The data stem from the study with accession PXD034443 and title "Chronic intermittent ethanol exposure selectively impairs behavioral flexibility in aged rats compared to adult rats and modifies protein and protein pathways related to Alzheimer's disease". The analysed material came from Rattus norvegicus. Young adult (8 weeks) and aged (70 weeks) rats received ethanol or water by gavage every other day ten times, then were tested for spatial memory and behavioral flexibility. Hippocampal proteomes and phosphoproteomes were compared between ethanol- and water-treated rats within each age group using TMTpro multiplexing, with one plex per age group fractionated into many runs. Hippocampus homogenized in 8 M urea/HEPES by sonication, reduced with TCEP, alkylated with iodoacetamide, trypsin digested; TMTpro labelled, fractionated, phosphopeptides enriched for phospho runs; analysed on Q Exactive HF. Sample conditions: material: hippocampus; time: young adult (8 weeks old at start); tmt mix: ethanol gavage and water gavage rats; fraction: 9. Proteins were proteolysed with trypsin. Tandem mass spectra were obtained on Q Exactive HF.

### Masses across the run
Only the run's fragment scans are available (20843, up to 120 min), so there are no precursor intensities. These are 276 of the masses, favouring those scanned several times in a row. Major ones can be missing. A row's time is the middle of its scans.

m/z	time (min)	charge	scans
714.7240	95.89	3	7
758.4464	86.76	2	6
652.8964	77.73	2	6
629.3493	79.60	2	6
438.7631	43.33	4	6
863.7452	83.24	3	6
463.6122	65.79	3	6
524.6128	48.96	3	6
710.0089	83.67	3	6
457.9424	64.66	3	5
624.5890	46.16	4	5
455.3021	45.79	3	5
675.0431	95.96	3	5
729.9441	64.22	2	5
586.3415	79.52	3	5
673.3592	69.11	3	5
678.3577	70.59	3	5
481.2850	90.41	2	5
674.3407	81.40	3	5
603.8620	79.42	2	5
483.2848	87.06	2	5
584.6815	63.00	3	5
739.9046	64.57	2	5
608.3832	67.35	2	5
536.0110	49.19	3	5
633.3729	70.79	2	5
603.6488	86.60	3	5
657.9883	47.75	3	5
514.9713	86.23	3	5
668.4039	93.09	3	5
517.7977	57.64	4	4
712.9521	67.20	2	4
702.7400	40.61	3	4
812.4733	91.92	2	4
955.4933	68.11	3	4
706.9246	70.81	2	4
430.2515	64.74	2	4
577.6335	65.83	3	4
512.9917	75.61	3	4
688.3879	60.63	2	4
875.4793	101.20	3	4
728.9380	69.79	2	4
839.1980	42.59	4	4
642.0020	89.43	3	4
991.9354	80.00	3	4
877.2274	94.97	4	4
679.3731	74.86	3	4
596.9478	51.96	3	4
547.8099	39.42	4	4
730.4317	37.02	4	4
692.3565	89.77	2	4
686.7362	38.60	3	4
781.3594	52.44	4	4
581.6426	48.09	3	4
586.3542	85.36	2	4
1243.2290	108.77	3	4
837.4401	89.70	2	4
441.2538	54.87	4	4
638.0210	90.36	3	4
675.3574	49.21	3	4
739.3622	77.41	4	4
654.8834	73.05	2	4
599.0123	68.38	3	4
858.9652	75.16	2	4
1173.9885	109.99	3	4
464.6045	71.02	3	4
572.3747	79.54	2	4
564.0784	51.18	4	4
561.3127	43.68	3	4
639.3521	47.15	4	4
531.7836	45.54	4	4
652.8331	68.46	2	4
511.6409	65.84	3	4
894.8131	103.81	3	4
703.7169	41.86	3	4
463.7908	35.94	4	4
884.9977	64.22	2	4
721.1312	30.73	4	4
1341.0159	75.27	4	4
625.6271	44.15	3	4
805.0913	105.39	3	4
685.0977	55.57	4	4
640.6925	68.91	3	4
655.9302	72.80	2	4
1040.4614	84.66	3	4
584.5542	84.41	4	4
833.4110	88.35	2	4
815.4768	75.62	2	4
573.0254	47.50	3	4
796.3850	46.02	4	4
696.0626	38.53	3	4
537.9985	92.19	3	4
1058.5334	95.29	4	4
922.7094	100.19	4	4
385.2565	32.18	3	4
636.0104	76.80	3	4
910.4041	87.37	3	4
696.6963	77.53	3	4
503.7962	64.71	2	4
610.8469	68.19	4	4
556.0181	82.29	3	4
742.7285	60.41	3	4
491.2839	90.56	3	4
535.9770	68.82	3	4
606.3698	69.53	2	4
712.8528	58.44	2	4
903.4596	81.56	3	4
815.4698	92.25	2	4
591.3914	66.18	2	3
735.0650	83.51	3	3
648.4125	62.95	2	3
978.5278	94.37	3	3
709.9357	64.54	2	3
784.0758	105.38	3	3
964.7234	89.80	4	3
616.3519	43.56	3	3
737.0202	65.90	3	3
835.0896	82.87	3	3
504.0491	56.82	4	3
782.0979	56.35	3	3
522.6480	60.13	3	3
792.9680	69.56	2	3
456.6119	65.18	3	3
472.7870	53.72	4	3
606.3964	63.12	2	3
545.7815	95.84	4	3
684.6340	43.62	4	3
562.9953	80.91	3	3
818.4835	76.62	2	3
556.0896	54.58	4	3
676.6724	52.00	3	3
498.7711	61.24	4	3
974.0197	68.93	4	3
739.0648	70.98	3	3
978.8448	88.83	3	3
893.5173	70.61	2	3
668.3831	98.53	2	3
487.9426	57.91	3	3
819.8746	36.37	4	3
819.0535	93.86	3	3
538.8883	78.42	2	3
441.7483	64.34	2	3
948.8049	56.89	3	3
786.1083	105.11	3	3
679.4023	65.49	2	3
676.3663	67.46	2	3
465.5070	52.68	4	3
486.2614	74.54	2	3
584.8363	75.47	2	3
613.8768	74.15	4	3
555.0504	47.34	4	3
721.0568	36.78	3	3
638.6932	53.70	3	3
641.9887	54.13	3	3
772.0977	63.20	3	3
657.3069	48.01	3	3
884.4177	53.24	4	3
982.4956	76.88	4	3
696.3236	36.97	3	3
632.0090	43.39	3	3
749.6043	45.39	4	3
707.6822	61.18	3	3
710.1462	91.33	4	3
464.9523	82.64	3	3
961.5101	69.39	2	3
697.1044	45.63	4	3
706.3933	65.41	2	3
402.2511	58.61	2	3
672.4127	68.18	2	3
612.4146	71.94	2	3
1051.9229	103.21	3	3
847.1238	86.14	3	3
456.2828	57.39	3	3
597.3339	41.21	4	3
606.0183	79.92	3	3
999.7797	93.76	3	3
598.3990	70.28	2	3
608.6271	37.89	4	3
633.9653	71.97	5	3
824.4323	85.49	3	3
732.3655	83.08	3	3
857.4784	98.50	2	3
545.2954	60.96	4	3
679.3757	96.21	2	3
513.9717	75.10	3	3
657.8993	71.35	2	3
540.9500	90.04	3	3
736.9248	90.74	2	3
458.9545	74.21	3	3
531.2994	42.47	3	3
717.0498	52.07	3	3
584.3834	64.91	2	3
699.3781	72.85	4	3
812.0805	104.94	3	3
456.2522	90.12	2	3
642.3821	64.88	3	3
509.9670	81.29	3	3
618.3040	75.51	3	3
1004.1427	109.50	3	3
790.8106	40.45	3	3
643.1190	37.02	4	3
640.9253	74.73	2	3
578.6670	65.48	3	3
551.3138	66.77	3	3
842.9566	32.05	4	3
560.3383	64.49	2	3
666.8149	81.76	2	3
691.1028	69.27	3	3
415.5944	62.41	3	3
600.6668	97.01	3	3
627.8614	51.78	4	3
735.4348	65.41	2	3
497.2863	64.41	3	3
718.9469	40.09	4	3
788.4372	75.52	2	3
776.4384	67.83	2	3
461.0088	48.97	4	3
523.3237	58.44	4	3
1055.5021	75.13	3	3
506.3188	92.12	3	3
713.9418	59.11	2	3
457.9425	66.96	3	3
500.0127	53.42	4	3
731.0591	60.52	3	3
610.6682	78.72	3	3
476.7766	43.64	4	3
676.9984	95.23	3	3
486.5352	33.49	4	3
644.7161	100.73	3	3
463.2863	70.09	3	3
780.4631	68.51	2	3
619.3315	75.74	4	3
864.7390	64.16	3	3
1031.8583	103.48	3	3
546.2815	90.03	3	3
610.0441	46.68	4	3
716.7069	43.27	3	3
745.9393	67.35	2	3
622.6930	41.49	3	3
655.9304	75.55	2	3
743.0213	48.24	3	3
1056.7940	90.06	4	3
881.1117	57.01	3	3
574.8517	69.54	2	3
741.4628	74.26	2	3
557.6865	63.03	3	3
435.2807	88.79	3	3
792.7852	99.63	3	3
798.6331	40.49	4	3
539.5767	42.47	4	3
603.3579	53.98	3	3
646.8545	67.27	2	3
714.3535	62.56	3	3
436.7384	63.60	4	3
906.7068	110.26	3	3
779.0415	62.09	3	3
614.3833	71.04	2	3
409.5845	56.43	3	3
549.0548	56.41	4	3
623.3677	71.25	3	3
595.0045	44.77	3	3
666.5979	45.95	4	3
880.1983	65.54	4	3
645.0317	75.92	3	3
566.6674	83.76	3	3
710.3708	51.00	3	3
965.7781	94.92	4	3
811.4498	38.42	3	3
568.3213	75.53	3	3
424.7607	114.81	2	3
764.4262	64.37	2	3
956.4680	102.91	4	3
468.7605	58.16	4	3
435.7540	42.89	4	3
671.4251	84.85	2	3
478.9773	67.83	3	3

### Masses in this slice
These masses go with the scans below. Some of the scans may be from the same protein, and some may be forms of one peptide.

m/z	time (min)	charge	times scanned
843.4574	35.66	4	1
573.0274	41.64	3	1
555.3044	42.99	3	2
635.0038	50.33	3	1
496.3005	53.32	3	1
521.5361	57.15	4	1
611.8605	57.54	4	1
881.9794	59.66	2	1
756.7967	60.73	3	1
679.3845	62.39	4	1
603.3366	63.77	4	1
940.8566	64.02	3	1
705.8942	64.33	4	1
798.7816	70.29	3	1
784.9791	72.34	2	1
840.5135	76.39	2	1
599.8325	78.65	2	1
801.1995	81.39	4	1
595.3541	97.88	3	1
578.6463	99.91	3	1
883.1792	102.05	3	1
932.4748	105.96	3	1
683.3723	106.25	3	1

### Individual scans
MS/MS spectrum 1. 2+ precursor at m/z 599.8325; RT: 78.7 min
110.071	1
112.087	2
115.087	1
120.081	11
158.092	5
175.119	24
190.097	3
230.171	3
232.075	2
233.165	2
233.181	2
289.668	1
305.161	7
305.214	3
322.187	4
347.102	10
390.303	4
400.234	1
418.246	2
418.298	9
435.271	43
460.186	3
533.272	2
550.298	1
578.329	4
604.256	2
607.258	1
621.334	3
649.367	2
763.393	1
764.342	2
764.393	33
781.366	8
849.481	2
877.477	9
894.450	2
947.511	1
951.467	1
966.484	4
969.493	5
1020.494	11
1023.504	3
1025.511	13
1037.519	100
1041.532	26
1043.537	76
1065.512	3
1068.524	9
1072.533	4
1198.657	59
Interpretation: (tmtpro)-IC(cam)ADLFR (50%); or (tmtpro)-LC(cam)ADLFR (50%)
I/L variants: identical fragment masses.
Protein: Heat shock 70 kDa protein 1-like (Hspa1l, P55063) (or a close relative)
Ion assignments, assuming the first:
* 175.12 = y(1)
* 322.19 = y(2)
* 435.27 = y(3)
* 550.30 = y(4)
* 621.33 = y(5)
* 781.37 = y(6)
* 418.30 = b(1)
* 578.33 = b(2)
* 649.37 = b(3)
* 764.39 = b(4)
* 877.48 = b(5)
* 158.09 = y(1)-17
* 305.16 = y(2)-17
* 418.25 = y(3)-17
* 533.27 = y(4)-17
* 764.34 = y(6)-17
* 390.30 = a(1)
* 849.48 = a(5)
* 1198.66 = prec
* 347.10 = internal C(cam)AD
* 460.19 = internal C(cam)ADL
* 112.09 = imm. R-17
* 120.08 = imm. F
* 305.21 = whole tag

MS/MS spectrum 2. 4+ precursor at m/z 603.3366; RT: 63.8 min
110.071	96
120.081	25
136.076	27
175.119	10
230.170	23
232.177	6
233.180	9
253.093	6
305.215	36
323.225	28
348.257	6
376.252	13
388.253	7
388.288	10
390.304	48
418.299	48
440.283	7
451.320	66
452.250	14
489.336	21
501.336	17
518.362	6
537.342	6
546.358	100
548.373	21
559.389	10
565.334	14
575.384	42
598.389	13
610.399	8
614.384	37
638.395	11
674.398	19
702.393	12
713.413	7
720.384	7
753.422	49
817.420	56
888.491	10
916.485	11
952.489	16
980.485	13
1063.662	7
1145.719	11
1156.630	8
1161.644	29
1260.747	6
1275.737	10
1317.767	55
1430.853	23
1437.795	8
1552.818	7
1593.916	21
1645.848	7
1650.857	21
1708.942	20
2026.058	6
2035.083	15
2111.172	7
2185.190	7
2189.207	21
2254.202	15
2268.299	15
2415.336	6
Interpretation: (tmtpro)-M(ox)LHDYIGDK(tmtpro)DFK(tmtpro) (99%)
Protein: Aminopeptidase (Npepps, F1M9V7)
Ion assignments:
* 451.32 = y(1)
* 598.39 = y(2)
* 713.41 = y(3)
* 1145.72 = y(4)
* 1260.75 = y(5)
* 1317.77 = y(6)
* 1430.85 = y(7)
* 1593.92 = y(8)
* 1708.94 = y(9)
* 452.25 = b(1)
* 565.33 = b(2)
* 702.39 = b(3)
* 817.42 = b(4)
* 980.49 = b(5)
* 501.34 = b(2)-64
* 638.40 = b(3)-64
* 753.42 = b(4)-64
* 916.49 = b(5)-64
* 537.34 = a(2)
* 674.40 = a(3)
* 952.49 = a(5)
* 720.38 = internal GDK(tmtpro)D
* 110.07 = imm. H
* 120.08 = imm. F
* 136.08 = imm. Y
* 305.22 = whole tag

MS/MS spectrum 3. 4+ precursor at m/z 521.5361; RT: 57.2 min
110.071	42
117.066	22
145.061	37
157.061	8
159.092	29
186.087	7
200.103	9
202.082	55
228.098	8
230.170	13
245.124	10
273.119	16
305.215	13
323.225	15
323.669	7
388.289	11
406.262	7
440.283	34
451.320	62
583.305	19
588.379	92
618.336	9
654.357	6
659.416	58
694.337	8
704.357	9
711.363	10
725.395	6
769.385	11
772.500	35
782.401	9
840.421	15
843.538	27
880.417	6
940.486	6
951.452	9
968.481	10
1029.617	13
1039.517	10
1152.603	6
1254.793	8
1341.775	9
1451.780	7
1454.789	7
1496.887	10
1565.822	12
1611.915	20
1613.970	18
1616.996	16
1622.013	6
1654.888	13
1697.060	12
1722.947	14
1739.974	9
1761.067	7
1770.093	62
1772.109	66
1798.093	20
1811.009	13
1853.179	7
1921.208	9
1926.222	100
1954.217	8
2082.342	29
Interpretation: (tmtpro)-SGGAAQDYWALAHK(tmtpro) (99%)
Protein: IQ motif and SEC7 domain-containing protein 1 (Iqsec1, A0A0G2JUG7)
Ion assignments:
* 451.32 = y(1)
* 588.38 = y(2)
* 659.42 = y(3)
* 772.50 = y(4)
* 843.54 = y(5)
* 1029.62 = y(6)
* 654.36 = y(8)^2
* 186.09 = internal GGA
* 200.10 = internal GAA
* 110.07 = imm. H
* 159.09 = imm. W
* 305.22 = whole tag

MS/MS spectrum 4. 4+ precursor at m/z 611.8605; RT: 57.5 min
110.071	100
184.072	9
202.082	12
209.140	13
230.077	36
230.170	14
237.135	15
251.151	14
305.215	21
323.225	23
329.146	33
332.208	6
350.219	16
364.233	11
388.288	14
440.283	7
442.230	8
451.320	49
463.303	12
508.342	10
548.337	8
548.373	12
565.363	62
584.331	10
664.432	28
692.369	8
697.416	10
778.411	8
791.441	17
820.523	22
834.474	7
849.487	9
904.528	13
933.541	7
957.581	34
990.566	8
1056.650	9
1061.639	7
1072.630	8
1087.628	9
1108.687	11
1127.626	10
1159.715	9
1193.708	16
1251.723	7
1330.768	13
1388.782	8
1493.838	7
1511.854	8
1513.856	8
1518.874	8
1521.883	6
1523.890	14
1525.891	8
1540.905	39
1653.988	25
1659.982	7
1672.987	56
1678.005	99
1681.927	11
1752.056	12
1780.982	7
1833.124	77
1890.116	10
Interpretation: NDVILHVLPLHHVHGVVNK(tmtpro) (99%)
Protein: Acyl-CoA synthetase family member 3 (Acsf3, D3ZUX7)
Ion assignments:
* 451.32 = y(1)
* 565.36 = y(2)
* 664.43 = y(3)
* 820.52 = y(5)
* 957.58 = y(6)
* 1056.65 = y(7)
* 1193.71 = y(8)
* 1330.77 = y(9)
* 1540.91 = y(11)
* 1653.99 = y(12)
* 1890.12 = y(14)
* 230.08 = b(2)
* 329.15 = b(3)
* 442.23 = b(4)
* 692.37 = b(6)
* 791.44 = b(7)
* 904.53 = b(8)
* 1251.72 = b(11)
* 1388.78 = b(12)
* 1681.93 = b(15)
* 548.34 = y(2)-17
* 1523.89 = y(11)-17
* 202.08 = a(2)
* 209.14 = internal HV-28
* 237.14 = internal HV
* 251.15 = internal LH
* 350.22 = internal LHV
* 364.23 = internal ILH
* 463.30 = internal VILH
* 584.33 = internal PLHHV
* 110.07 = imm. H
* 305.22 = whole tag

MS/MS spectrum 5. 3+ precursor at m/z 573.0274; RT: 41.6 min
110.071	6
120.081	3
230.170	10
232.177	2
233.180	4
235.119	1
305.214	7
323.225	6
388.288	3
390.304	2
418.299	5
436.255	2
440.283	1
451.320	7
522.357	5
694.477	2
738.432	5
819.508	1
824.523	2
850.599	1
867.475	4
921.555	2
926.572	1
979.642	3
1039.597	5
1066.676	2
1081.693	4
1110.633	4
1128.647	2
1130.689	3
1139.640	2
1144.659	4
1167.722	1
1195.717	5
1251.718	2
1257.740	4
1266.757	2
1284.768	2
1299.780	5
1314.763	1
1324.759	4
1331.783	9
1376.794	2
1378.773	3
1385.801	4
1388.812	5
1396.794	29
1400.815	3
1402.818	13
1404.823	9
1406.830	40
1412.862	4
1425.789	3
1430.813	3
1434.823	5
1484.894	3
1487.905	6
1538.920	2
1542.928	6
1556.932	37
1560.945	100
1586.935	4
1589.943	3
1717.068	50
Interpretation: (tmtpro)-LK(tmtpro)ESEAK(tmtpro) (90%)
Protein: Serine/threonine-protein kinase MRCK beta (Cdc42bpb, Q7TT49)
Ion assignments:
* 451.32 = y(1)
* 522.36 = y(2)
* 738.43 = y(4)
* 867.48 = y(5)
* 1299.78 = y(6)
* 418.30 = b(1)
* 850.60 = b(2)
* 979.64 = b(3)
* 1066.68 = b(4)
* 1195.72 = b(5)
* 1266.76 = b(6)
* 390.30 = a(1)
* 1167.72 = a(5)
* 1717.07 = prec
* 305.21 = whole tag

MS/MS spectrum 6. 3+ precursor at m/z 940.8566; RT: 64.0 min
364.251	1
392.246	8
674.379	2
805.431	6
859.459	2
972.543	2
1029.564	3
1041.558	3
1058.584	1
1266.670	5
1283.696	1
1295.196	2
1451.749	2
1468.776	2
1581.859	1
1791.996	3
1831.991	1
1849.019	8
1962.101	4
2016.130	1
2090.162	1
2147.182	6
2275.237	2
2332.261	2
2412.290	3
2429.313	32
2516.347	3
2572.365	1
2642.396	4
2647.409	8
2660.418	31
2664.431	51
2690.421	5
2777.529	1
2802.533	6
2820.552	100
Interpretation: (tmtpro)-SPGQGQLGPLLGQPQPRPPPQGGPR (99%)
Protein: Synapsin-3 (Syn3, O70441)
Ion assignments:
* 805.43 = y(8)
* 1058.58 = y(10)
* 1283.70 = y(12)
* 1468.78 = y(14)
* 1581.86 = y(15)
* 1792.00 = y(17)
* 1849.02 = y(18)
* 1962.10 = y(19)
* 2090.16 = y(20)
* 2147.18 = y(21)
* 2275.24 = y(22)
* 2332.26 = y(23)
* 2429.31 = y(24)
* 392.25 = b(1)
* 674.38 = b(4)
* 859.46 = b(6)
* 972.54 = b(7)
* 1029.56 = b(8)
* 2016.13 = b(17)
* 1041.56 = y(10)-17
* 1266.67 = y(12)-17
* 1451.75 = y(14)-17
* 1831.99 = y(18)-17
* 2412.29 = y(24)-17
* 364.25 = a(1)
* 2820.55 = prec

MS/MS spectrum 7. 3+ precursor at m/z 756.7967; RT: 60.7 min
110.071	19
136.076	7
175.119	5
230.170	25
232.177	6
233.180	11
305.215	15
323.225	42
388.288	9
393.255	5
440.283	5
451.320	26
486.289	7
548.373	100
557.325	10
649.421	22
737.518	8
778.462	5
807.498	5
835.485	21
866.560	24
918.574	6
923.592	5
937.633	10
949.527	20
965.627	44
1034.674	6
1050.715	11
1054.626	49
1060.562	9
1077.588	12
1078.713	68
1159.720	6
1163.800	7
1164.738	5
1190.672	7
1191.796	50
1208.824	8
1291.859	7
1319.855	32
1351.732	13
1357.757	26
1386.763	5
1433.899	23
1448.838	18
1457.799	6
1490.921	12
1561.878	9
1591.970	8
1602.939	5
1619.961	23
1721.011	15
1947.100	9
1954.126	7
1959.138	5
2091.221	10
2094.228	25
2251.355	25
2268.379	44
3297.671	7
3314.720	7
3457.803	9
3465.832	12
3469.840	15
Interpretation: (tmtpro)-K(tmtpro)EVLLQNGETPK(tmtpro) (99%)
Protein: Chromodomain-helicase-DNA-binding protein 4 (Chd4, E9PU01)
Ion assignments:
* 451.32 = y(1)
* 548.37 = y(2)
* 649.42 = y(3)
* 778.46 = y(4)
* 835.49 = y(5)
* 949.53 = y(6)
* 1077.59 = y(7)
* 1190.67 = y(8)
* 737.52 = b(1)
* 866.56 = b(2)
* 965.63 = b(3)
* 1078.71 = b(4)
* 1191.80 = b(5)
* 1319.86 = b(6)
* 1433.90 = b(7)
* 1490.92 = b(8)
* 1619.96 = b(9)
* 1721.01 = b(10)
* 1060.56 = y(7)-17
* 1602.94 = b(9)-17
* 937.63 = a(3)
* 1050.72 = a(4)
* 1163.80 = a(5)
* 1291.86 = a(6)
* 1591.97 = a(9)
* 2268.38 = prec
* 305.22 = whole tag

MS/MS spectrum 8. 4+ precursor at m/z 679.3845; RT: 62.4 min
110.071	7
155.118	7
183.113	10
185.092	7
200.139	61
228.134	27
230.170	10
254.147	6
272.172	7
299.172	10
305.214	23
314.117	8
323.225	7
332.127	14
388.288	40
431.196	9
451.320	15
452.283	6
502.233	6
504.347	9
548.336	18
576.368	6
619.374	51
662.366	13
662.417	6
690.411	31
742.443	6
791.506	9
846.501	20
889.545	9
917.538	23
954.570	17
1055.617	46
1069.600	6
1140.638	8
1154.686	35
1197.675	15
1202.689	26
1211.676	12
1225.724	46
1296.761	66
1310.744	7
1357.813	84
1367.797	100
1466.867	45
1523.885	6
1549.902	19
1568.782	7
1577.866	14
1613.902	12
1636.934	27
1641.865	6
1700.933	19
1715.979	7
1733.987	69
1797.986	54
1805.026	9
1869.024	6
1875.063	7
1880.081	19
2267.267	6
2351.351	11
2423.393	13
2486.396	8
Interpretation: NLADK(tmtpro)APSM(ox)VAAAVTYSK(tmtpro)PR (95%)
Protein: ATP synthase F(0) complex subunit g, mitochondrial (Atp5mg, Q6PDU7)
Ion assignments:
* 272.17 = y(2)
* 791.51 = y(4)
* 954.57 = y(5)
* 1055.62 = y(6)
* 1154.69 = y(7)
* 1225.72 = y(8)
* 1296.76 = y(9)
* 1367.80 = y(10)
* 1466.87 = y(11)
* 1613.90 = y(12)
* 1700.93 = y(13)
* 1797.99 = y(14)
* 1869.02 = y(15)
* 228.13 = b(2)
* 299.17 = b(3)
* 846.50 = b(5)
* 917.54 = b(6)
* 1549.90 = y(12)-64
* 1636.93 = y(13)-64
* 1733.99 = y(14)-64
* 1805.03 = y(15)-64
* 2423.39 = y(18)-64
* 200.14 = a(2)
* 889.55 = a(6)
* 185.09 = internal PS
* 314.12 = internal PSM(ox)-18
* 332.13 = internal PSM(ox)
* 431.20 = internal PSM(ox)V
* 502.23 = internal PSM(ox)VA
* 504.35 = internal K(tmtpro)A
* 548.34 = internal DK(tmtpro)
* 619.37 = internal ADK(tmtpro)
* 690.41 = internal ADK(tmtpro)A
* 305.21 = whole tag

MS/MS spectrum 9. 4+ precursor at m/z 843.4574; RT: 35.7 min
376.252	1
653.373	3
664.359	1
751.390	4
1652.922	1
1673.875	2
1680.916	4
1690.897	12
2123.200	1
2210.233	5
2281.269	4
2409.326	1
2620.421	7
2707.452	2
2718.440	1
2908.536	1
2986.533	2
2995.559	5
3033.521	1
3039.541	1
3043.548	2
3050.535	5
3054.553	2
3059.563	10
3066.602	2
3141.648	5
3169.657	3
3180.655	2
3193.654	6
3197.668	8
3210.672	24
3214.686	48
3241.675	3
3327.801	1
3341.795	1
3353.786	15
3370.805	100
Interpretation: (tmtpro)-ASGGSSPNQASK(tmtpro)PTASLSSHTRPPVQGR (90%)
Protein: Synapsin-3 (Syn3, O70441)
Ion assignments:
* 653.37 = y(6)
* 1690.90 = y(16)
* 2123.20 = y(17)
* 2210.23 = y(18)
* 2281.27 = y(19)
* 2409.33 = y(20)
* 2620.42 = y(22)
* 2707.45 = y(23)
* 2908.54 = y(26)
* 2995.56 = y(27)
* 376.25 = b(1)
* 664.36 = b(5)
* 751.39 = b(6)
* 1680.92 = b(12)
* 2718.44 = b(22)
* 1673.88 = y(16)-17
* 1652.92 = a(12)
* 3370.81 = prec

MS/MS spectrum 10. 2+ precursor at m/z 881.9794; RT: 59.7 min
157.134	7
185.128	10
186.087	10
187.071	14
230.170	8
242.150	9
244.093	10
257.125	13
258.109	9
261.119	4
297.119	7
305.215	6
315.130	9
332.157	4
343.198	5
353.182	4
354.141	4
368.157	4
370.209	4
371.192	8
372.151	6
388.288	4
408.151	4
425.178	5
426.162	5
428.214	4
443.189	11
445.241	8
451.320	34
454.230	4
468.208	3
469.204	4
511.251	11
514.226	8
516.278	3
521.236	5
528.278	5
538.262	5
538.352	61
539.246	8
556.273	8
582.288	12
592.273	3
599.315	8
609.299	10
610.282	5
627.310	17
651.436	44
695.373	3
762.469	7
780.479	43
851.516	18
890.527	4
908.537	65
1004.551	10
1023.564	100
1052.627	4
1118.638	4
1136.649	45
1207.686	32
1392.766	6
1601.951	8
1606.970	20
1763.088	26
Interpretation: LAGEGQAIDGAELSK(tmtpro) (99%)
Protein: WD repeat-containing protein 37 (Wdr37, A0ABK0LE87)
Ion assignments:
* 451.32 = y(1)
* 538.35 = y(2)
* 651.44 = y(3)
* 780.48 = y(4)
* 851.52 = y(5)
* 908.54 = y(6)
* 1023.56 = y(7)
* 1136.65 = y(8)
* 1207.69 = y(9)
* 1392.77 = y(11)
* 185.13 = b(2)
* 242.15 = b(3)
* 371.19 = b(4)
* 428.21 = b(5)
* 556.27 = b(6)
* 627.31 = b(7)
* 762.47 = y(4)-18
* 890.53 = y(6)-18
* 1118.64 = y(8)-18
* 353.18 = b(4)-18
* 538.26 = b(6)-18
* 539.25 = b(6)-17
* 609.30 = b(7)-18
* 610.28 = b(7)-17
* 157.13 = a(2)
* 343.20 = a(4)
* 528.28 = a(6)
* 599.32 = a(7)
* 186.09 = internal GQ
* 187.07 = internal GE
* 244.09 = internal GEG
* 257.13 = internal GQA
* 258.11 = internal AGE
* 297.12 = internal EGQ-18
* 315.13 = internal EGQ
* 370.21 = internal GQAI
* 372.15 = internal GEGQ
* 305.22 = whole tag

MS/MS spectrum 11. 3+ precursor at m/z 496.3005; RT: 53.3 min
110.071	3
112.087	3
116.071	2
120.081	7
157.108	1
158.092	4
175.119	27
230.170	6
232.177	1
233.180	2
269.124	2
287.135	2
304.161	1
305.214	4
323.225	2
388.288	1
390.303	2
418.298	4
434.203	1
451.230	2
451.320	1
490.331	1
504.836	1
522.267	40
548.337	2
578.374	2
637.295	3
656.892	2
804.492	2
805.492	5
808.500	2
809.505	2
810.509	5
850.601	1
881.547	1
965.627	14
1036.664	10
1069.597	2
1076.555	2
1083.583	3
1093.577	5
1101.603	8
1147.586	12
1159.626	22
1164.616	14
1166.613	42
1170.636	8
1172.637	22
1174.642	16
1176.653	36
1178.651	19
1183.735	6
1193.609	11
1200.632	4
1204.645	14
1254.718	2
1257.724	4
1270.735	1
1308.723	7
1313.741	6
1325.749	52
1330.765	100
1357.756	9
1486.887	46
Interpretation: (tmtpro)-IK(tmtpro)DAFER (99%)
Protein: 6-phosphogluconate dehydrogenase, decarboxylating (Pgd, P85968)
Ion assignments:
* 175.12 = y(1)
* 304.16 = y(2)
* 451.23 = y(3)
* 522.27 = y(4)
* 637.30 = y(5)
* 1069.60 = y(6)
* 418.30 = b(1)
* 850.60 = b(2)
* 965.63 = b(3)
* 1036.66 = b(4)
* 1183.74 = b(5)
* 656.89 = b(6)^2
* 157.11 = y(1)-18
* 158.09 = y(1)-17
* 287.14 = y(2)-17
* 434.20 = y(3)-17
* 390.30 = a(1)
* 1486.89 = prec
* 112.09 = imm. R-17
* 120.08 = imm. F
* 305.21 = whole tag

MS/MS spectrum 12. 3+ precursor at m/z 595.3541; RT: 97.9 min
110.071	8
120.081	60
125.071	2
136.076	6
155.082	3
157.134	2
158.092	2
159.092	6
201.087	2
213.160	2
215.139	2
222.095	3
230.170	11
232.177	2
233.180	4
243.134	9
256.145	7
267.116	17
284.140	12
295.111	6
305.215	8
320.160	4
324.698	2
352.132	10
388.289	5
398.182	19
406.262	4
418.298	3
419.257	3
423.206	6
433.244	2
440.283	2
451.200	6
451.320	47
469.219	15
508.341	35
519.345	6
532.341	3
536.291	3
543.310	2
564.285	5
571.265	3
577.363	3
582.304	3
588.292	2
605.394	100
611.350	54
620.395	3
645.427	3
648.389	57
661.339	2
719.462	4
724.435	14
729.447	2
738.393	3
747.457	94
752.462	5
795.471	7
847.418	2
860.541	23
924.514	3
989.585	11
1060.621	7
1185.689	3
Interpretation: (tmtpro)-TLEVLEALC(cam)K(tmtpro) (99%)
Protein: BLOC-1-related complex subunit 6 (Borcs6, Q66H43)
Ion assignments:
* 451.32 = y(1)
* 611.35 = y(2)
* 724.44 = y(3)
* 795.47 = y(4)
* 924.51 = y(5)
* 406.26 = b(1)
* 519.35 = b(2)
* 648.39 = b(3)
* 747.46 = b(4)
* 860.54 = b(5)
* 989.59 = b(6)
* 1060.62 = b(7)
* 729.45 = b(4)-18
* 620.40 = a(3)
* 719.46 = a(4)
* 201.09 = internal EA
* 213.16 = internal VL
* 215.14 = internal LE-28
* 243.13 = internal LE
* 305.22 = whole tag

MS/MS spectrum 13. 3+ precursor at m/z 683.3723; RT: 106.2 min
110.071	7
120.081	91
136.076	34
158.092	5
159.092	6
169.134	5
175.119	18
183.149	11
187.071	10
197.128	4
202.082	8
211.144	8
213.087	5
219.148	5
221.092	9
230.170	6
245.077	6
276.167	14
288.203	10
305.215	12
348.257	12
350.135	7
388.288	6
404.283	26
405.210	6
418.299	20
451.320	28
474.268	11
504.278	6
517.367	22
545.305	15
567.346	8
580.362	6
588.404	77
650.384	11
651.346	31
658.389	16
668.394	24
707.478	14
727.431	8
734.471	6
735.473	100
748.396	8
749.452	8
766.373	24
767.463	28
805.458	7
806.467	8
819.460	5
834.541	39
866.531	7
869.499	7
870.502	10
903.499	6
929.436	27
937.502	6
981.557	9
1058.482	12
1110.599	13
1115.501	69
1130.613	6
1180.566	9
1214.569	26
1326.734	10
Interpretation: (tmtpro)-LVAFVVGEYDFVETR (99%)
Protein: Aminopeptidase (Npepps, F1M9V7)
Ion assignments:
* 175.12 = y(1)
* 276.17 = y(2)
* 405.21 = y(3)
* 504.28 = y(4)
* 651.35 = y(5)
* 766.37 = y(6)
* 929.44 = y(7)
* 1058.48 = y(8)
* 1115.50 = y(9)
* 1214.57 = y(10)
* 418.30 = b(1)
* 517.37 = b(2)
* 588.40 = b(3)
* 735.47 = b(4)
* 834.54 = b(5)
* 158.09 = y(1)-17
* 707.48 = a(4)
* 187.07 = internal GE
* 350.14 = internal GEY
* 120.08 = imm. F
* 136.08 = imm. Y
* 305.22 = whole tag

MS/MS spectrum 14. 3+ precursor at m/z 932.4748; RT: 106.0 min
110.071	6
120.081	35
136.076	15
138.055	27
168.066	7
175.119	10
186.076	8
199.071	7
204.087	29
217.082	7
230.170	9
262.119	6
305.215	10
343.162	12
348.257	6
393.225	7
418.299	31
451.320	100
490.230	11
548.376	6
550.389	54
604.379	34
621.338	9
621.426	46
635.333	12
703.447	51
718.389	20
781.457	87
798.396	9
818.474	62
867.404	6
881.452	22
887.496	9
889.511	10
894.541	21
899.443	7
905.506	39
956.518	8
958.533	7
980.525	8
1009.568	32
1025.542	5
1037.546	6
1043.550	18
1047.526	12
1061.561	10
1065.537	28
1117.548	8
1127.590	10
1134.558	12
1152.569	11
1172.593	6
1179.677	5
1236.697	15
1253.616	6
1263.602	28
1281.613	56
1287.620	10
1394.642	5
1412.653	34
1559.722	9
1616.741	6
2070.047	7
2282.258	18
Interpretation: (tmtpro)-LWVDSC(cam)SEMFGGLDIC(cam)AVK(tmtpro) (99%)
Protein: Synapsin-3 (Syn3, O70441)
Ion assignments:
* 451.32 = y(1)
* 550.39 = y(2)
* 621.43 = y(3)
* 781.46 = y(4)
* 894.54 = y(5)
* 1009.57 = y(6)
* 1179.68 = y(8)
* 1236.70 = y(9)
* 418.30 = b(1)
* 604.38 = b(2)
* 703.45 = b(3)
* 818.47 = b(4)
* 905.51 = b(5)
* 1065.54 = b(6)
* 1152.57 = b(7)
* 1281.61 = b(8)
* 1412.65 = b(9)
* 1559.72 = b(10)
* 1616.74 = b(11)
* 887.50 = b(5)-18
* 1047.53 = b(6)-18
* 1134.56 = b(7)-18
* 1263.60 = b(8)-18
* 1394.64 = b(9)-18
* 1037.55 = a(6)
* 1253.62 = a(8)
* 199.07 = internal SE-18
* 217.08 = internal SE
* 262.12 = internal FGG
* 343.16 = internal GGLD
* 120.08 = imm. F
* 305.22 = whole tag

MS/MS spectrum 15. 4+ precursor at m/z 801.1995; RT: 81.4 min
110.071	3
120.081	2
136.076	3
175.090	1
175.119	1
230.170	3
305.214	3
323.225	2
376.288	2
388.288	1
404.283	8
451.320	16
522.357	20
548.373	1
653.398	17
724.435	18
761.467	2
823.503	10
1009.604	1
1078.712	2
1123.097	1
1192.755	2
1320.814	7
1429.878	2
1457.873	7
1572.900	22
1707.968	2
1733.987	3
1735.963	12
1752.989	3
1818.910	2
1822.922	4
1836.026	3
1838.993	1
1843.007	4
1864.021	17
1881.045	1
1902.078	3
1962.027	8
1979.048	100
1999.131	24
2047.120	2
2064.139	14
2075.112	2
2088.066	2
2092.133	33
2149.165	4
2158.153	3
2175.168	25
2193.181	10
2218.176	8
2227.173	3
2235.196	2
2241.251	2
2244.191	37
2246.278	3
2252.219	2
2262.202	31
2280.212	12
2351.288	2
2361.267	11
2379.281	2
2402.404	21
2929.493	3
Interpretation: (tmtpro)-IK(tmtpro)VENQHDYQDITSVVAMAK(tmtpro) (99%)
Protein: Synapsin-3 (Syn3, O70441)
Ion assignments:
* 451.32 = y(1)
* 522.36 = y(2)
* 653.40 = y(3)
* 724.44 = y(4)
* 823.50 = y(5)
* 1009.60 = y(7)
* 1078.71 = b(4)
* 1192.76 = b(5)
* 1320.81 = b(6)
* 1457.87 = b(7)
* 1572.90 = b(8)
* 1735.96 = b(9)
* 1864.02 = b(10)
* 1979.05 = b(11)
* 2092.13 = b(12)
* 2193.18 = b(13)
* 2280.21 = b(14)
* 2379.28 = b(15)
* 1962.03 = b(11)-17
* 2075.11 = b(12)-17
* 2175.17 = b(13)-18
* 2262.20 = b(14)-18
* 2361.27 = b(15)-18
* 1429.88 = a(7)
* 1707.97 = a(9)
* 1836.03 = a(10)
* 2064.14 = a(12)
* 2252.22 = a(14)
* 2351.29 = a(15)
* 110.07 = imm. H
* 136.08 = imm. Y
* 305.21 = whole tag

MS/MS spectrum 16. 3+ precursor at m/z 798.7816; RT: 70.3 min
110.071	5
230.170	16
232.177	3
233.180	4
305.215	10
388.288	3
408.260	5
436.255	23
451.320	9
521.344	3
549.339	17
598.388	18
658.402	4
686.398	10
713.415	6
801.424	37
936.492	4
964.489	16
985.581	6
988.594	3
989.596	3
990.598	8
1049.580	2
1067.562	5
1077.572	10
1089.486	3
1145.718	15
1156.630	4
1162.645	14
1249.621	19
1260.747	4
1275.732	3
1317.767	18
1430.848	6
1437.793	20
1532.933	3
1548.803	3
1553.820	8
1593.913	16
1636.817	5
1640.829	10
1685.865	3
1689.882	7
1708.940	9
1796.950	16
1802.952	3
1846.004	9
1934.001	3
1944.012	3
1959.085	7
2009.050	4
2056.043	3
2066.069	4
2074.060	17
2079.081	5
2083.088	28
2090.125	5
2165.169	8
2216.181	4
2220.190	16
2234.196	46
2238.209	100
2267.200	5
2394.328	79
Relative to scan 2, the neutral mass is about 15.99 Da lighter. The peaks in common include scan 2's y(2), y(3), y(4), y(5), y(6), y(7), y(8) and y(9). Moved by the same mass: scan 2's b(1) to 436.26, b(2) to 549.34, b(3) to 686.40, b(4) to 801.42, b(5) to 964.49.
Interpretation: (tmtpro)-MLHDYIGDK(tmtpro)DFK(tmtpro) (99%)
Protein: Aminopeptidase (Npepps, F1M9V7)
Ion assignments:
* 451.32 = y(1)
* 598.39 = y(2)
* 713.42 = y(3)
* 1145.72 = y(4)
* 1260.75 = y(5)
* 1317.77 = y(6)
* 1430.85 = y(7)
* 1593.91 = y(8)
* 1708.94 = y(9)
* 1846.00 = y(10)
* 1959.09 = y(11)
* 436.26 = b(1)
* 549.34 = b(2)
* 686.40 = b(3)
* 801.42 = b(4)
* 964.49 = b(5)
* 1077.57 = b(6)
* 1249.62 = b(8)
* 1796.95 = b(10)
* 1944.01 = b(11)
* 408.26 = a(1)
* 521.34 = a(2)
* 658.40 = a(3)
* 936.49 = a(5)
* 1049.58 = a(6)
* 2394.33 = prec
* 110.07 = imm. H
* 305.22 = whole tag

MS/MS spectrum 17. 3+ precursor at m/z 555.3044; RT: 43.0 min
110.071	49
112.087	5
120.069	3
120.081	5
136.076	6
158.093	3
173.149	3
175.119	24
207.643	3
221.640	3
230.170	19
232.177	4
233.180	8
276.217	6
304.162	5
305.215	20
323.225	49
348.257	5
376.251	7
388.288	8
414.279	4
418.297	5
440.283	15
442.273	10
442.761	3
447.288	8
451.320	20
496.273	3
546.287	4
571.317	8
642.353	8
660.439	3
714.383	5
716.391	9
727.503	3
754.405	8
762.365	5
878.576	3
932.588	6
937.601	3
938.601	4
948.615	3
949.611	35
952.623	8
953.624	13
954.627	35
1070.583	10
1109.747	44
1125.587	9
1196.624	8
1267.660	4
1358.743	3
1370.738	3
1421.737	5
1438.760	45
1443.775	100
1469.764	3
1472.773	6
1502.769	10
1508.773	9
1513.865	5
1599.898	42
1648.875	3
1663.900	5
Interpretation: unknown

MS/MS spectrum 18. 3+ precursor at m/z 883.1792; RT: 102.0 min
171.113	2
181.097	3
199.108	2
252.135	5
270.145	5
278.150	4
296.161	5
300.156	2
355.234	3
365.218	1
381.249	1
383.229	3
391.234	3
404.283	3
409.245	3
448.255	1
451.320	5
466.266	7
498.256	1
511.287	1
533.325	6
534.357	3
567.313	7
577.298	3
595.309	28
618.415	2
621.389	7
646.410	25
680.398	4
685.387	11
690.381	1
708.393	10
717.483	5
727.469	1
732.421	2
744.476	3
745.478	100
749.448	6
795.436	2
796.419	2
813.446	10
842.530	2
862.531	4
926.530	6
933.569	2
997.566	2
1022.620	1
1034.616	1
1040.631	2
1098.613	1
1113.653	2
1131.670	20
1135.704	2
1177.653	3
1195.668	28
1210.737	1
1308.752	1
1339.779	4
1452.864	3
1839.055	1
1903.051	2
Interpretation: (tmtpro)-VELVPPTLGEIPTAIQSM(ox)K(tmtpro) (99%)
Protein: ATP synthase F(0) complex subunit g, mitochondrial (Atp5mg, Q6PDU7)
Ion assignments:
* 451.32 = y(1)
* 685.39 = y(3)
* 813.45 = y(4)
* 926.53 = y(5)
* 997.57 = y(6)
* 1098.61 = y(7)
* 1195.67 = y(8)
* 1308.75 = y(9)
* 1903.05 = y(15)
* 404.28 = b(1)
* 533.33 = b(2)
* 646.41 = b(3)
* 745.48 = b(4)
* 842.53 = b(5)
* 1040.63 = b(7)
* 1210.74 = b(9)
* 1339.78 = b(10)
* 1452.86 = b(11)
* 534.36 = y(2)-64
* 621.39 = y(3)-64
* 749.45 = y(4)-64
* 795.44 = y(4)-18
* 796.42 = y(4)-17
* 862.53 = y(5)-64
* 933.57 = y(6)-64
* 1034.62 = y(7)-64
* 1131.67 = y(8)-64
* 1177.65 = y(8)-18
* 1839.06 = y(15)-64
* 727.47 = b(4)-18
* 1022.62 = b(7)-18
* 1135.70 = b(8)-18
* 618.42 = a(3)
* 717.48 = a(4)
* 171.11 = internal LG
* 181.10 = internal PT-18
* 199.11 = internal PT
* 252.14 = internal PTA-18
* 270.15 = internal PTA
* 278.15 = internal PPT-18
* 296.16 = internal PPT
* 300.16 = internal LGE
* 383.23 = internal IPTA
* 409.25 = internal PPTL
* 466.27 = internal PPTLG
* 498.26 = internal PTLGE
* 511.29 = internal PTAIQ
* 595.31 = internal PPTLGE

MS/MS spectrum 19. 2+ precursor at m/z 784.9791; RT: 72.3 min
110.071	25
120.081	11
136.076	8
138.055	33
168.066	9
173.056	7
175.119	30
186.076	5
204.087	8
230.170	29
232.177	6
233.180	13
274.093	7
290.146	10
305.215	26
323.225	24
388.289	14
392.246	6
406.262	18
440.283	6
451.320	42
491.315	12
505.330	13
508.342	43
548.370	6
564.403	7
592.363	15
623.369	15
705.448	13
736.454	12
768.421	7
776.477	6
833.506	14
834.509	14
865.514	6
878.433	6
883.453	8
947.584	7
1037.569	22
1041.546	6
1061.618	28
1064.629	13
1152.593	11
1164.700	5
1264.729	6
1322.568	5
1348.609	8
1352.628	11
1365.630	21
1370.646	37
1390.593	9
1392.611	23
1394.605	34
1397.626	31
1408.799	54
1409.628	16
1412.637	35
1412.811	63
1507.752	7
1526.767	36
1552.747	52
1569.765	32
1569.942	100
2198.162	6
Interpretation: (tmtpro)-TVSLQIDGK(tmtpro) (99%)
Protein: DIRAS family GTPase 2 (Diras2, A0A8I5ZKR8)
Ion assignments:
* 451.32 = y(1)
* 508.34 = y(2)
* 623.37 = y(3)
* 736.45 = y(4)
* 1064.63 = y(7)
* 406.26 = b(1)
* 505.33 = b(2)
* 592.36 = b(3)
* 705.45 = b(4)
* 833.51 = b(5)
* 1061.62 = b(7)
* 491.32 = y(2)-17
* 305.22 = whole tag
* 834.51 = b(5) 13C

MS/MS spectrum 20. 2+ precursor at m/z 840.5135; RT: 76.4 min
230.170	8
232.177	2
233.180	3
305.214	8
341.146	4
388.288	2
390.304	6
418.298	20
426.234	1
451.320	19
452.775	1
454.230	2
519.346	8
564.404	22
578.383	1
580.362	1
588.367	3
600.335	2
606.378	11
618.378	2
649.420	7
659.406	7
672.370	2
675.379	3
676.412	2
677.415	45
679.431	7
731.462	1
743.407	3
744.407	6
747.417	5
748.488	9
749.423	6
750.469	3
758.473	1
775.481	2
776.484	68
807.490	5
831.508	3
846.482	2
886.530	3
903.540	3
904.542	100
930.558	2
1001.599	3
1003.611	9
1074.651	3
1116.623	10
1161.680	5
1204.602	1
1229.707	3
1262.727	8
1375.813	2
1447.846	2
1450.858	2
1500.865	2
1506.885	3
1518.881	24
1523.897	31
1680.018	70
Interpretation: (tmtpro)-LTSAVPGADIK(tmtpro) (99%)
Protein: IQ motif and SEC7 domain-containing protein 1 (Iqsec1, A0A0G2JUG7)
Ion assignments:
* 451.32 = y(1)
* 564.40 = y(2)
* 679.43 = y(3)
* 750.47 = y(4)
* 807.49 = y(5)
* 904.54 = y(6)
* 452.78 = y(6)^2
* 1003.61 = y(7)
* 1074.65 = y(8)
* 1161.68 = y(9)
* 1262.73 = y(10)
* 418.30 = b(1)
* 519.35 = b(2)
* 606.38 = b(3)
* 677.42 = b(4)
* 776.48 = b(5)
* 930.56 = b(7)
* 1001.60 = b(8)
* 1116.62 = b(9)
* 1229.71 = b(10)
* 886.53 = y(6)-18
* 588.37 = b(3)-18
* 659.41 = b(4)-18
* 758.47 = b(5)-18
* 390.30 = a(1)
* 578.38 = a(3)
* 649.42 = a(4)
* 748.49 = a(5)
* 831.51 = prec-18^2
* 1680.02 = prec
* 341.15 = internal PGAD
* 454.23 = internal PGADI
* 305.21 = whole tag

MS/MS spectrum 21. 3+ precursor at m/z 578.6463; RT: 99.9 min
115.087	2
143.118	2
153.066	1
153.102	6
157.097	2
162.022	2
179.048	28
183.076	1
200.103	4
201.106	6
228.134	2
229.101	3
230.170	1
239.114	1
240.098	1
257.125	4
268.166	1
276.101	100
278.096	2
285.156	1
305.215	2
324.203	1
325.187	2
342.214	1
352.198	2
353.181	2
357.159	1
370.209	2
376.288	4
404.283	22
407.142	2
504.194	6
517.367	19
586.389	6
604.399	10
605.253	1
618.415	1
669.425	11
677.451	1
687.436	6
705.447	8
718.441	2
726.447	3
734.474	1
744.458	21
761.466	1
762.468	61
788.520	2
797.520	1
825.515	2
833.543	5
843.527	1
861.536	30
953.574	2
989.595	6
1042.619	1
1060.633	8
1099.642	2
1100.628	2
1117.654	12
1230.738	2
Interpretation: (tmtpro)-VISTGVQAGIPMPC(cam) (99%)
Protein: 6-phosphogluconate dehydrogenase, decarboxylating (Pgd, P85968)
Ion assignments:
* 179.05 = y(1)
* 276.10 = y(2)
* 407.14 = y(3)
* 504.19 = y(4)
* 404.28 = b(1)
* 517.37 = b(2)
* 604.40 = b(3)
* 705.45 = b(4)
* 762.47 = b(5)
* 861.54 = b(6)
* 989.60 = b(7)
* 1060.63 = b(8)
* 1117.65 = b(9)
* 1230.74 = b(10)
* 586.39 = b(3)-18
* 687.44 = b(4)-18
* 744.46 = b(5)-18
* 843.53 = b(6)-18
* 1042.62 = b(8)-18
* 1099.64 = b(9)-18
* 1100.63 = b(9)-17
* 376.29 = a(1)
* 677.45 = a(4)
* 734.47 = a(5)
* 833.54 = a(6)
* 157.10 = internal GV
* 200.10 = internal QA
* 201.11 = internal PM-28
* 228.13 = internal VQ
* 229.10 = internal PM
* 257.13 = internal QAG
* 268.17 = internal GIP
* 285.16 = internal GVQ
* 370.21 = internal QAGI
* 305.22 = whole tag

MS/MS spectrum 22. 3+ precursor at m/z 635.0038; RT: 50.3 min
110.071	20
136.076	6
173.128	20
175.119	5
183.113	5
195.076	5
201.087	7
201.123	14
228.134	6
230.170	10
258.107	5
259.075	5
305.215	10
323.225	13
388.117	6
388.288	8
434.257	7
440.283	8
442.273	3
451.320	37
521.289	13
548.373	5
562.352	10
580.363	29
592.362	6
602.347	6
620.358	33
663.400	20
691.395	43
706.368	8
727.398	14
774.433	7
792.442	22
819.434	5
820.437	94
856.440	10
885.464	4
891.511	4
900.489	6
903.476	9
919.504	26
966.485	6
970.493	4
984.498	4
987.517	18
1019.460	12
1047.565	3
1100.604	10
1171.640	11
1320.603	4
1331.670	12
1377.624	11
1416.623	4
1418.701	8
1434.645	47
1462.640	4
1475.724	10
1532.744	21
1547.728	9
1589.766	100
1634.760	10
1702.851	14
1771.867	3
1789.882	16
Interpretation: (tmtpro)-ESVAEVQEM(ox)EK(tmtpro) (99%)
Protein: IQ motif and SEC7 domain-containing protein 1 (Iqsec1, A0A0G2JUG7)
Ion assignments:
* 451.32 = y(1)
* 580.36 = y(2)
* 727.40 = y(3)
* 856.44 = y(4)
* 984.50 = y(5)
* 434.26 = b(1)
* 521.29 = b(2)
* 620.36 = b(3)
* 691.40 = b(4)
* 820.44 = b(5)
* 919.50 = b(6)
* 1047.57 = b(7)
* 562.35 = y(2)-18
* 966.49 = y(5)-18
* 602.35 = b(3)-18
* 592.36 = a(3)
* 663.40 = a(4)
* 792.44 = a(5)
* 891.51 = a(6)
* 305.22 = whole tag

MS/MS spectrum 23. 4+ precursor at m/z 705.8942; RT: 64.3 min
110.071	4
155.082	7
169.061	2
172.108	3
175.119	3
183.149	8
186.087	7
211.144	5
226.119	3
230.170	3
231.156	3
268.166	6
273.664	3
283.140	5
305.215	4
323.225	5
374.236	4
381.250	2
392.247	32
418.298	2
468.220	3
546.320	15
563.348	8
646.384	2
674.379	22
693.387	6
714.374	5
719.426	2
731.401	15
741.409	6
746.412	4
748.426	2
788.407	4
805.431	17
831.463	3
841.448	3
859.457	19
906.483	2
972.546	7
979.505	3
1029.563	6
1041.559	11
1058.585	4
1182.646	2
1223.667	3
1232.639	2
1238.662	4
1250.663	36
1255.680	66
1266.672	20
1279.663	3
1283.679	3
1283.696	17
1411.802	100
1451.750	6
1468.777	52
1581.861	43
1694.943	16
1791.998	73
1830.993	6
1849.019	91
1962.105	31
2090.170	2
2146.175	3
The same neutral mass as scan 6, at another charge and at about the same time. Shared peaks include that scan's y(10), y(12), y(14), y(15), y(17), y(18), y(19) and y(20).
Interpretation: (tmtpro)-SPGQGQLGPLLGQPQPRPPPQGGPR (99%)
Protein: Synapsin-3 (Syn3, O70441)
Ion assignments:
* 175.12 = y(1)
* 805.43 = y(8)
* 1058.59 = y(10)
* 1283.70 = y(12)
* 1468.78 = y(14)
* 1581.86 = y(15)
* 1694.94 = y(16)
* 1792.00 = y(17)
* 1849.02 = y(18)
* 1962.11 = y(19)
* 2090.17 = y(20)
* 392.25 = b(1)
* 546.32 = b(3)
* 674.38 = b(4)
* 731.40 = b(5)
* 859.46 = b(6)
* 972.55 = b(7)
* 1029.56 = b(8)
* 788.41 = y(8)-17
* 1041.56 = y(10)-17
* 1266.67 = y(12)-17
* 1451.75 = y(14)-17
* 714.37 = b(5)-17
* 841.45 = b(6)-18
* 646.38 = a(4)
* 831.46 = a(6)
* 155.08 = internal PG
* 183.15 = internal PL-28
* 186.09 = internal GQ
* 211.14 = internal PL
* 226.12 = internal QP
* 268.17 = internal LGP
* 283.14 = internal PGQ
* 381.25 = internal LGPL
* 468.22 = internal PGQGQ
* 305.22 = whole tag

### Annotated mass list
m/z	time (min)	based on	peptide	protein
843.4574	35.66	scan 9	(tmtpro)-ASGGSSPNQASK(tmtpro)PTASLSSHTRPPVQGR	Syn3
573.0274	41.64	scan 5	(tmtpro)-LK(tmtpro)ESEAK(tmtpro)	Cdc42bpb
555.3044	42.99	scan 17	unlabelled	-
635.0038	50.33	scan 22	(tmtpro)-ESVAEVQEM(ox)EK(tmtpro)	Iqsec1
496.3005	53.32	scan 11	(tmtpro)-IK(tmtpro)DAFER	Pgd
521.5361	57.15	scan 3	(tmtpro)-SGGAAQDYWALAHK(tmtpro)	Iqsec1
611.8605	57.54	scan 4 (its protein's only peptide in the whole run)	NDVILHVLPLHHVHGVVNK(tmtpro)	Acsf3 (rests on one peptide)
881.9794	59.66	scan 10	LAGEGQAIDGAELSK(tmtpro)	Wdr37
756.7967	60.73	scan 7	(tmtpro)-K(tmtpro)EVLLQNGETPK(tmtpro)	Chd4
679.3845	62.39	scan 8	NLADK(tmtpro)APSM(ox)VAAAVTYSK(tmtpro)PR	Atp5mg
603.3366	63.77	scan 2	(tmtpro)-M(ox)LHDYIGDK(tmtpro)DFK(tmtpro)	Npepps
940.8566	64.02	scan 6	(tmtpro)-SPGQGQLGPLLGQPQPRPPPQGGPR	Syn3
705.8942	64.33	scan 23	(tmtpro)-SPGQGQLGPLLGQPQPRPPPQGGPR	Syn3
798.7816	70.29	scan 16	(tmtpro)-MLHDYIGDK(tmtpro)DFK(tmtpro)	Npepps
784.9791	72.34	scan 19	(tmtpro)-TVSLQIDGK(tmtpro)	Diras2
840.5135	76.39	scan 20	(tmtpro)-LTSAVPGADIK(tmtpro)	Iqsec1
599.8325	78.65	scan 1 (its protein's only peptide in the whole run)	(tmtpro)-IC(cam)ADLFR (I or L uncertain)	Hspa1l (or a close relative) (rests on one peptide)
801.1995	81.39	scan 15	(tmtpro)-IK(tmtpro)VENQHDYQDITSVVAMAK(tmtpro)	Syn3
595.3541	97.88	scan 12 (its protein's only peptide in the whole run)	(tmtpro)-TLEVLEALC(cam)K(tmtpro)	Borcs6 (rests on one peptide)
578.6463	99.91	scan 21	(tmtpro)-VISTGVQAGIPMPC(cam)	Pgd
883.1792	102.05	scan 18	(tmtpro)-VELVPPTLGEIPTAIQSM(ox)K(tmtpro)	Atp5mg
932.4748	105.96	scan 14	(tmtpro)-LWVDSC(cam)SEMFGGLDIC(cam)AVK(tmtpro)	Syn3
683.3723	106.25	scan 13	(tmtpro)-LVAFVVGEYDFVETR	Npepps

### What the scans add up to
- Scans 2, 13 and 16: 2 peptides of Aminopeptidase (Npepps, F1M9V7). These scans cover residues 246-260 and 448-459 of its 920 residues.
- Scans 3, 20 and 22: 3 peptides of IQ motif and SEC7 domain-containing protein 1 (Iqsec1, A0A0G2JUG7). These scans cover residues 335-348, 826-836 and 858-868 of its 962 residues.
- Scans 6, 9, 14, 15 and 23: 4 peptides of Synapsin-3 (Syn3, O70441). These scans cover residues 258-277, 333-351, 418-442 and 489-516 of its 579 residues.
- Scans 8 and 18: 2 peptides of ATP synthase F(0) complex subunit g, mitochondrial (Atp5mg, Q6PDU7). These scans cover residues 7-26 and 36-54 of its 103 residues.
- Scans 11 and 21: 2 peptides of 6-phosphogluconate dehydrogenase, decarboxylating (Pgd, P85968). These scans cover residues 376-382 and 409-422 of its 483 residues.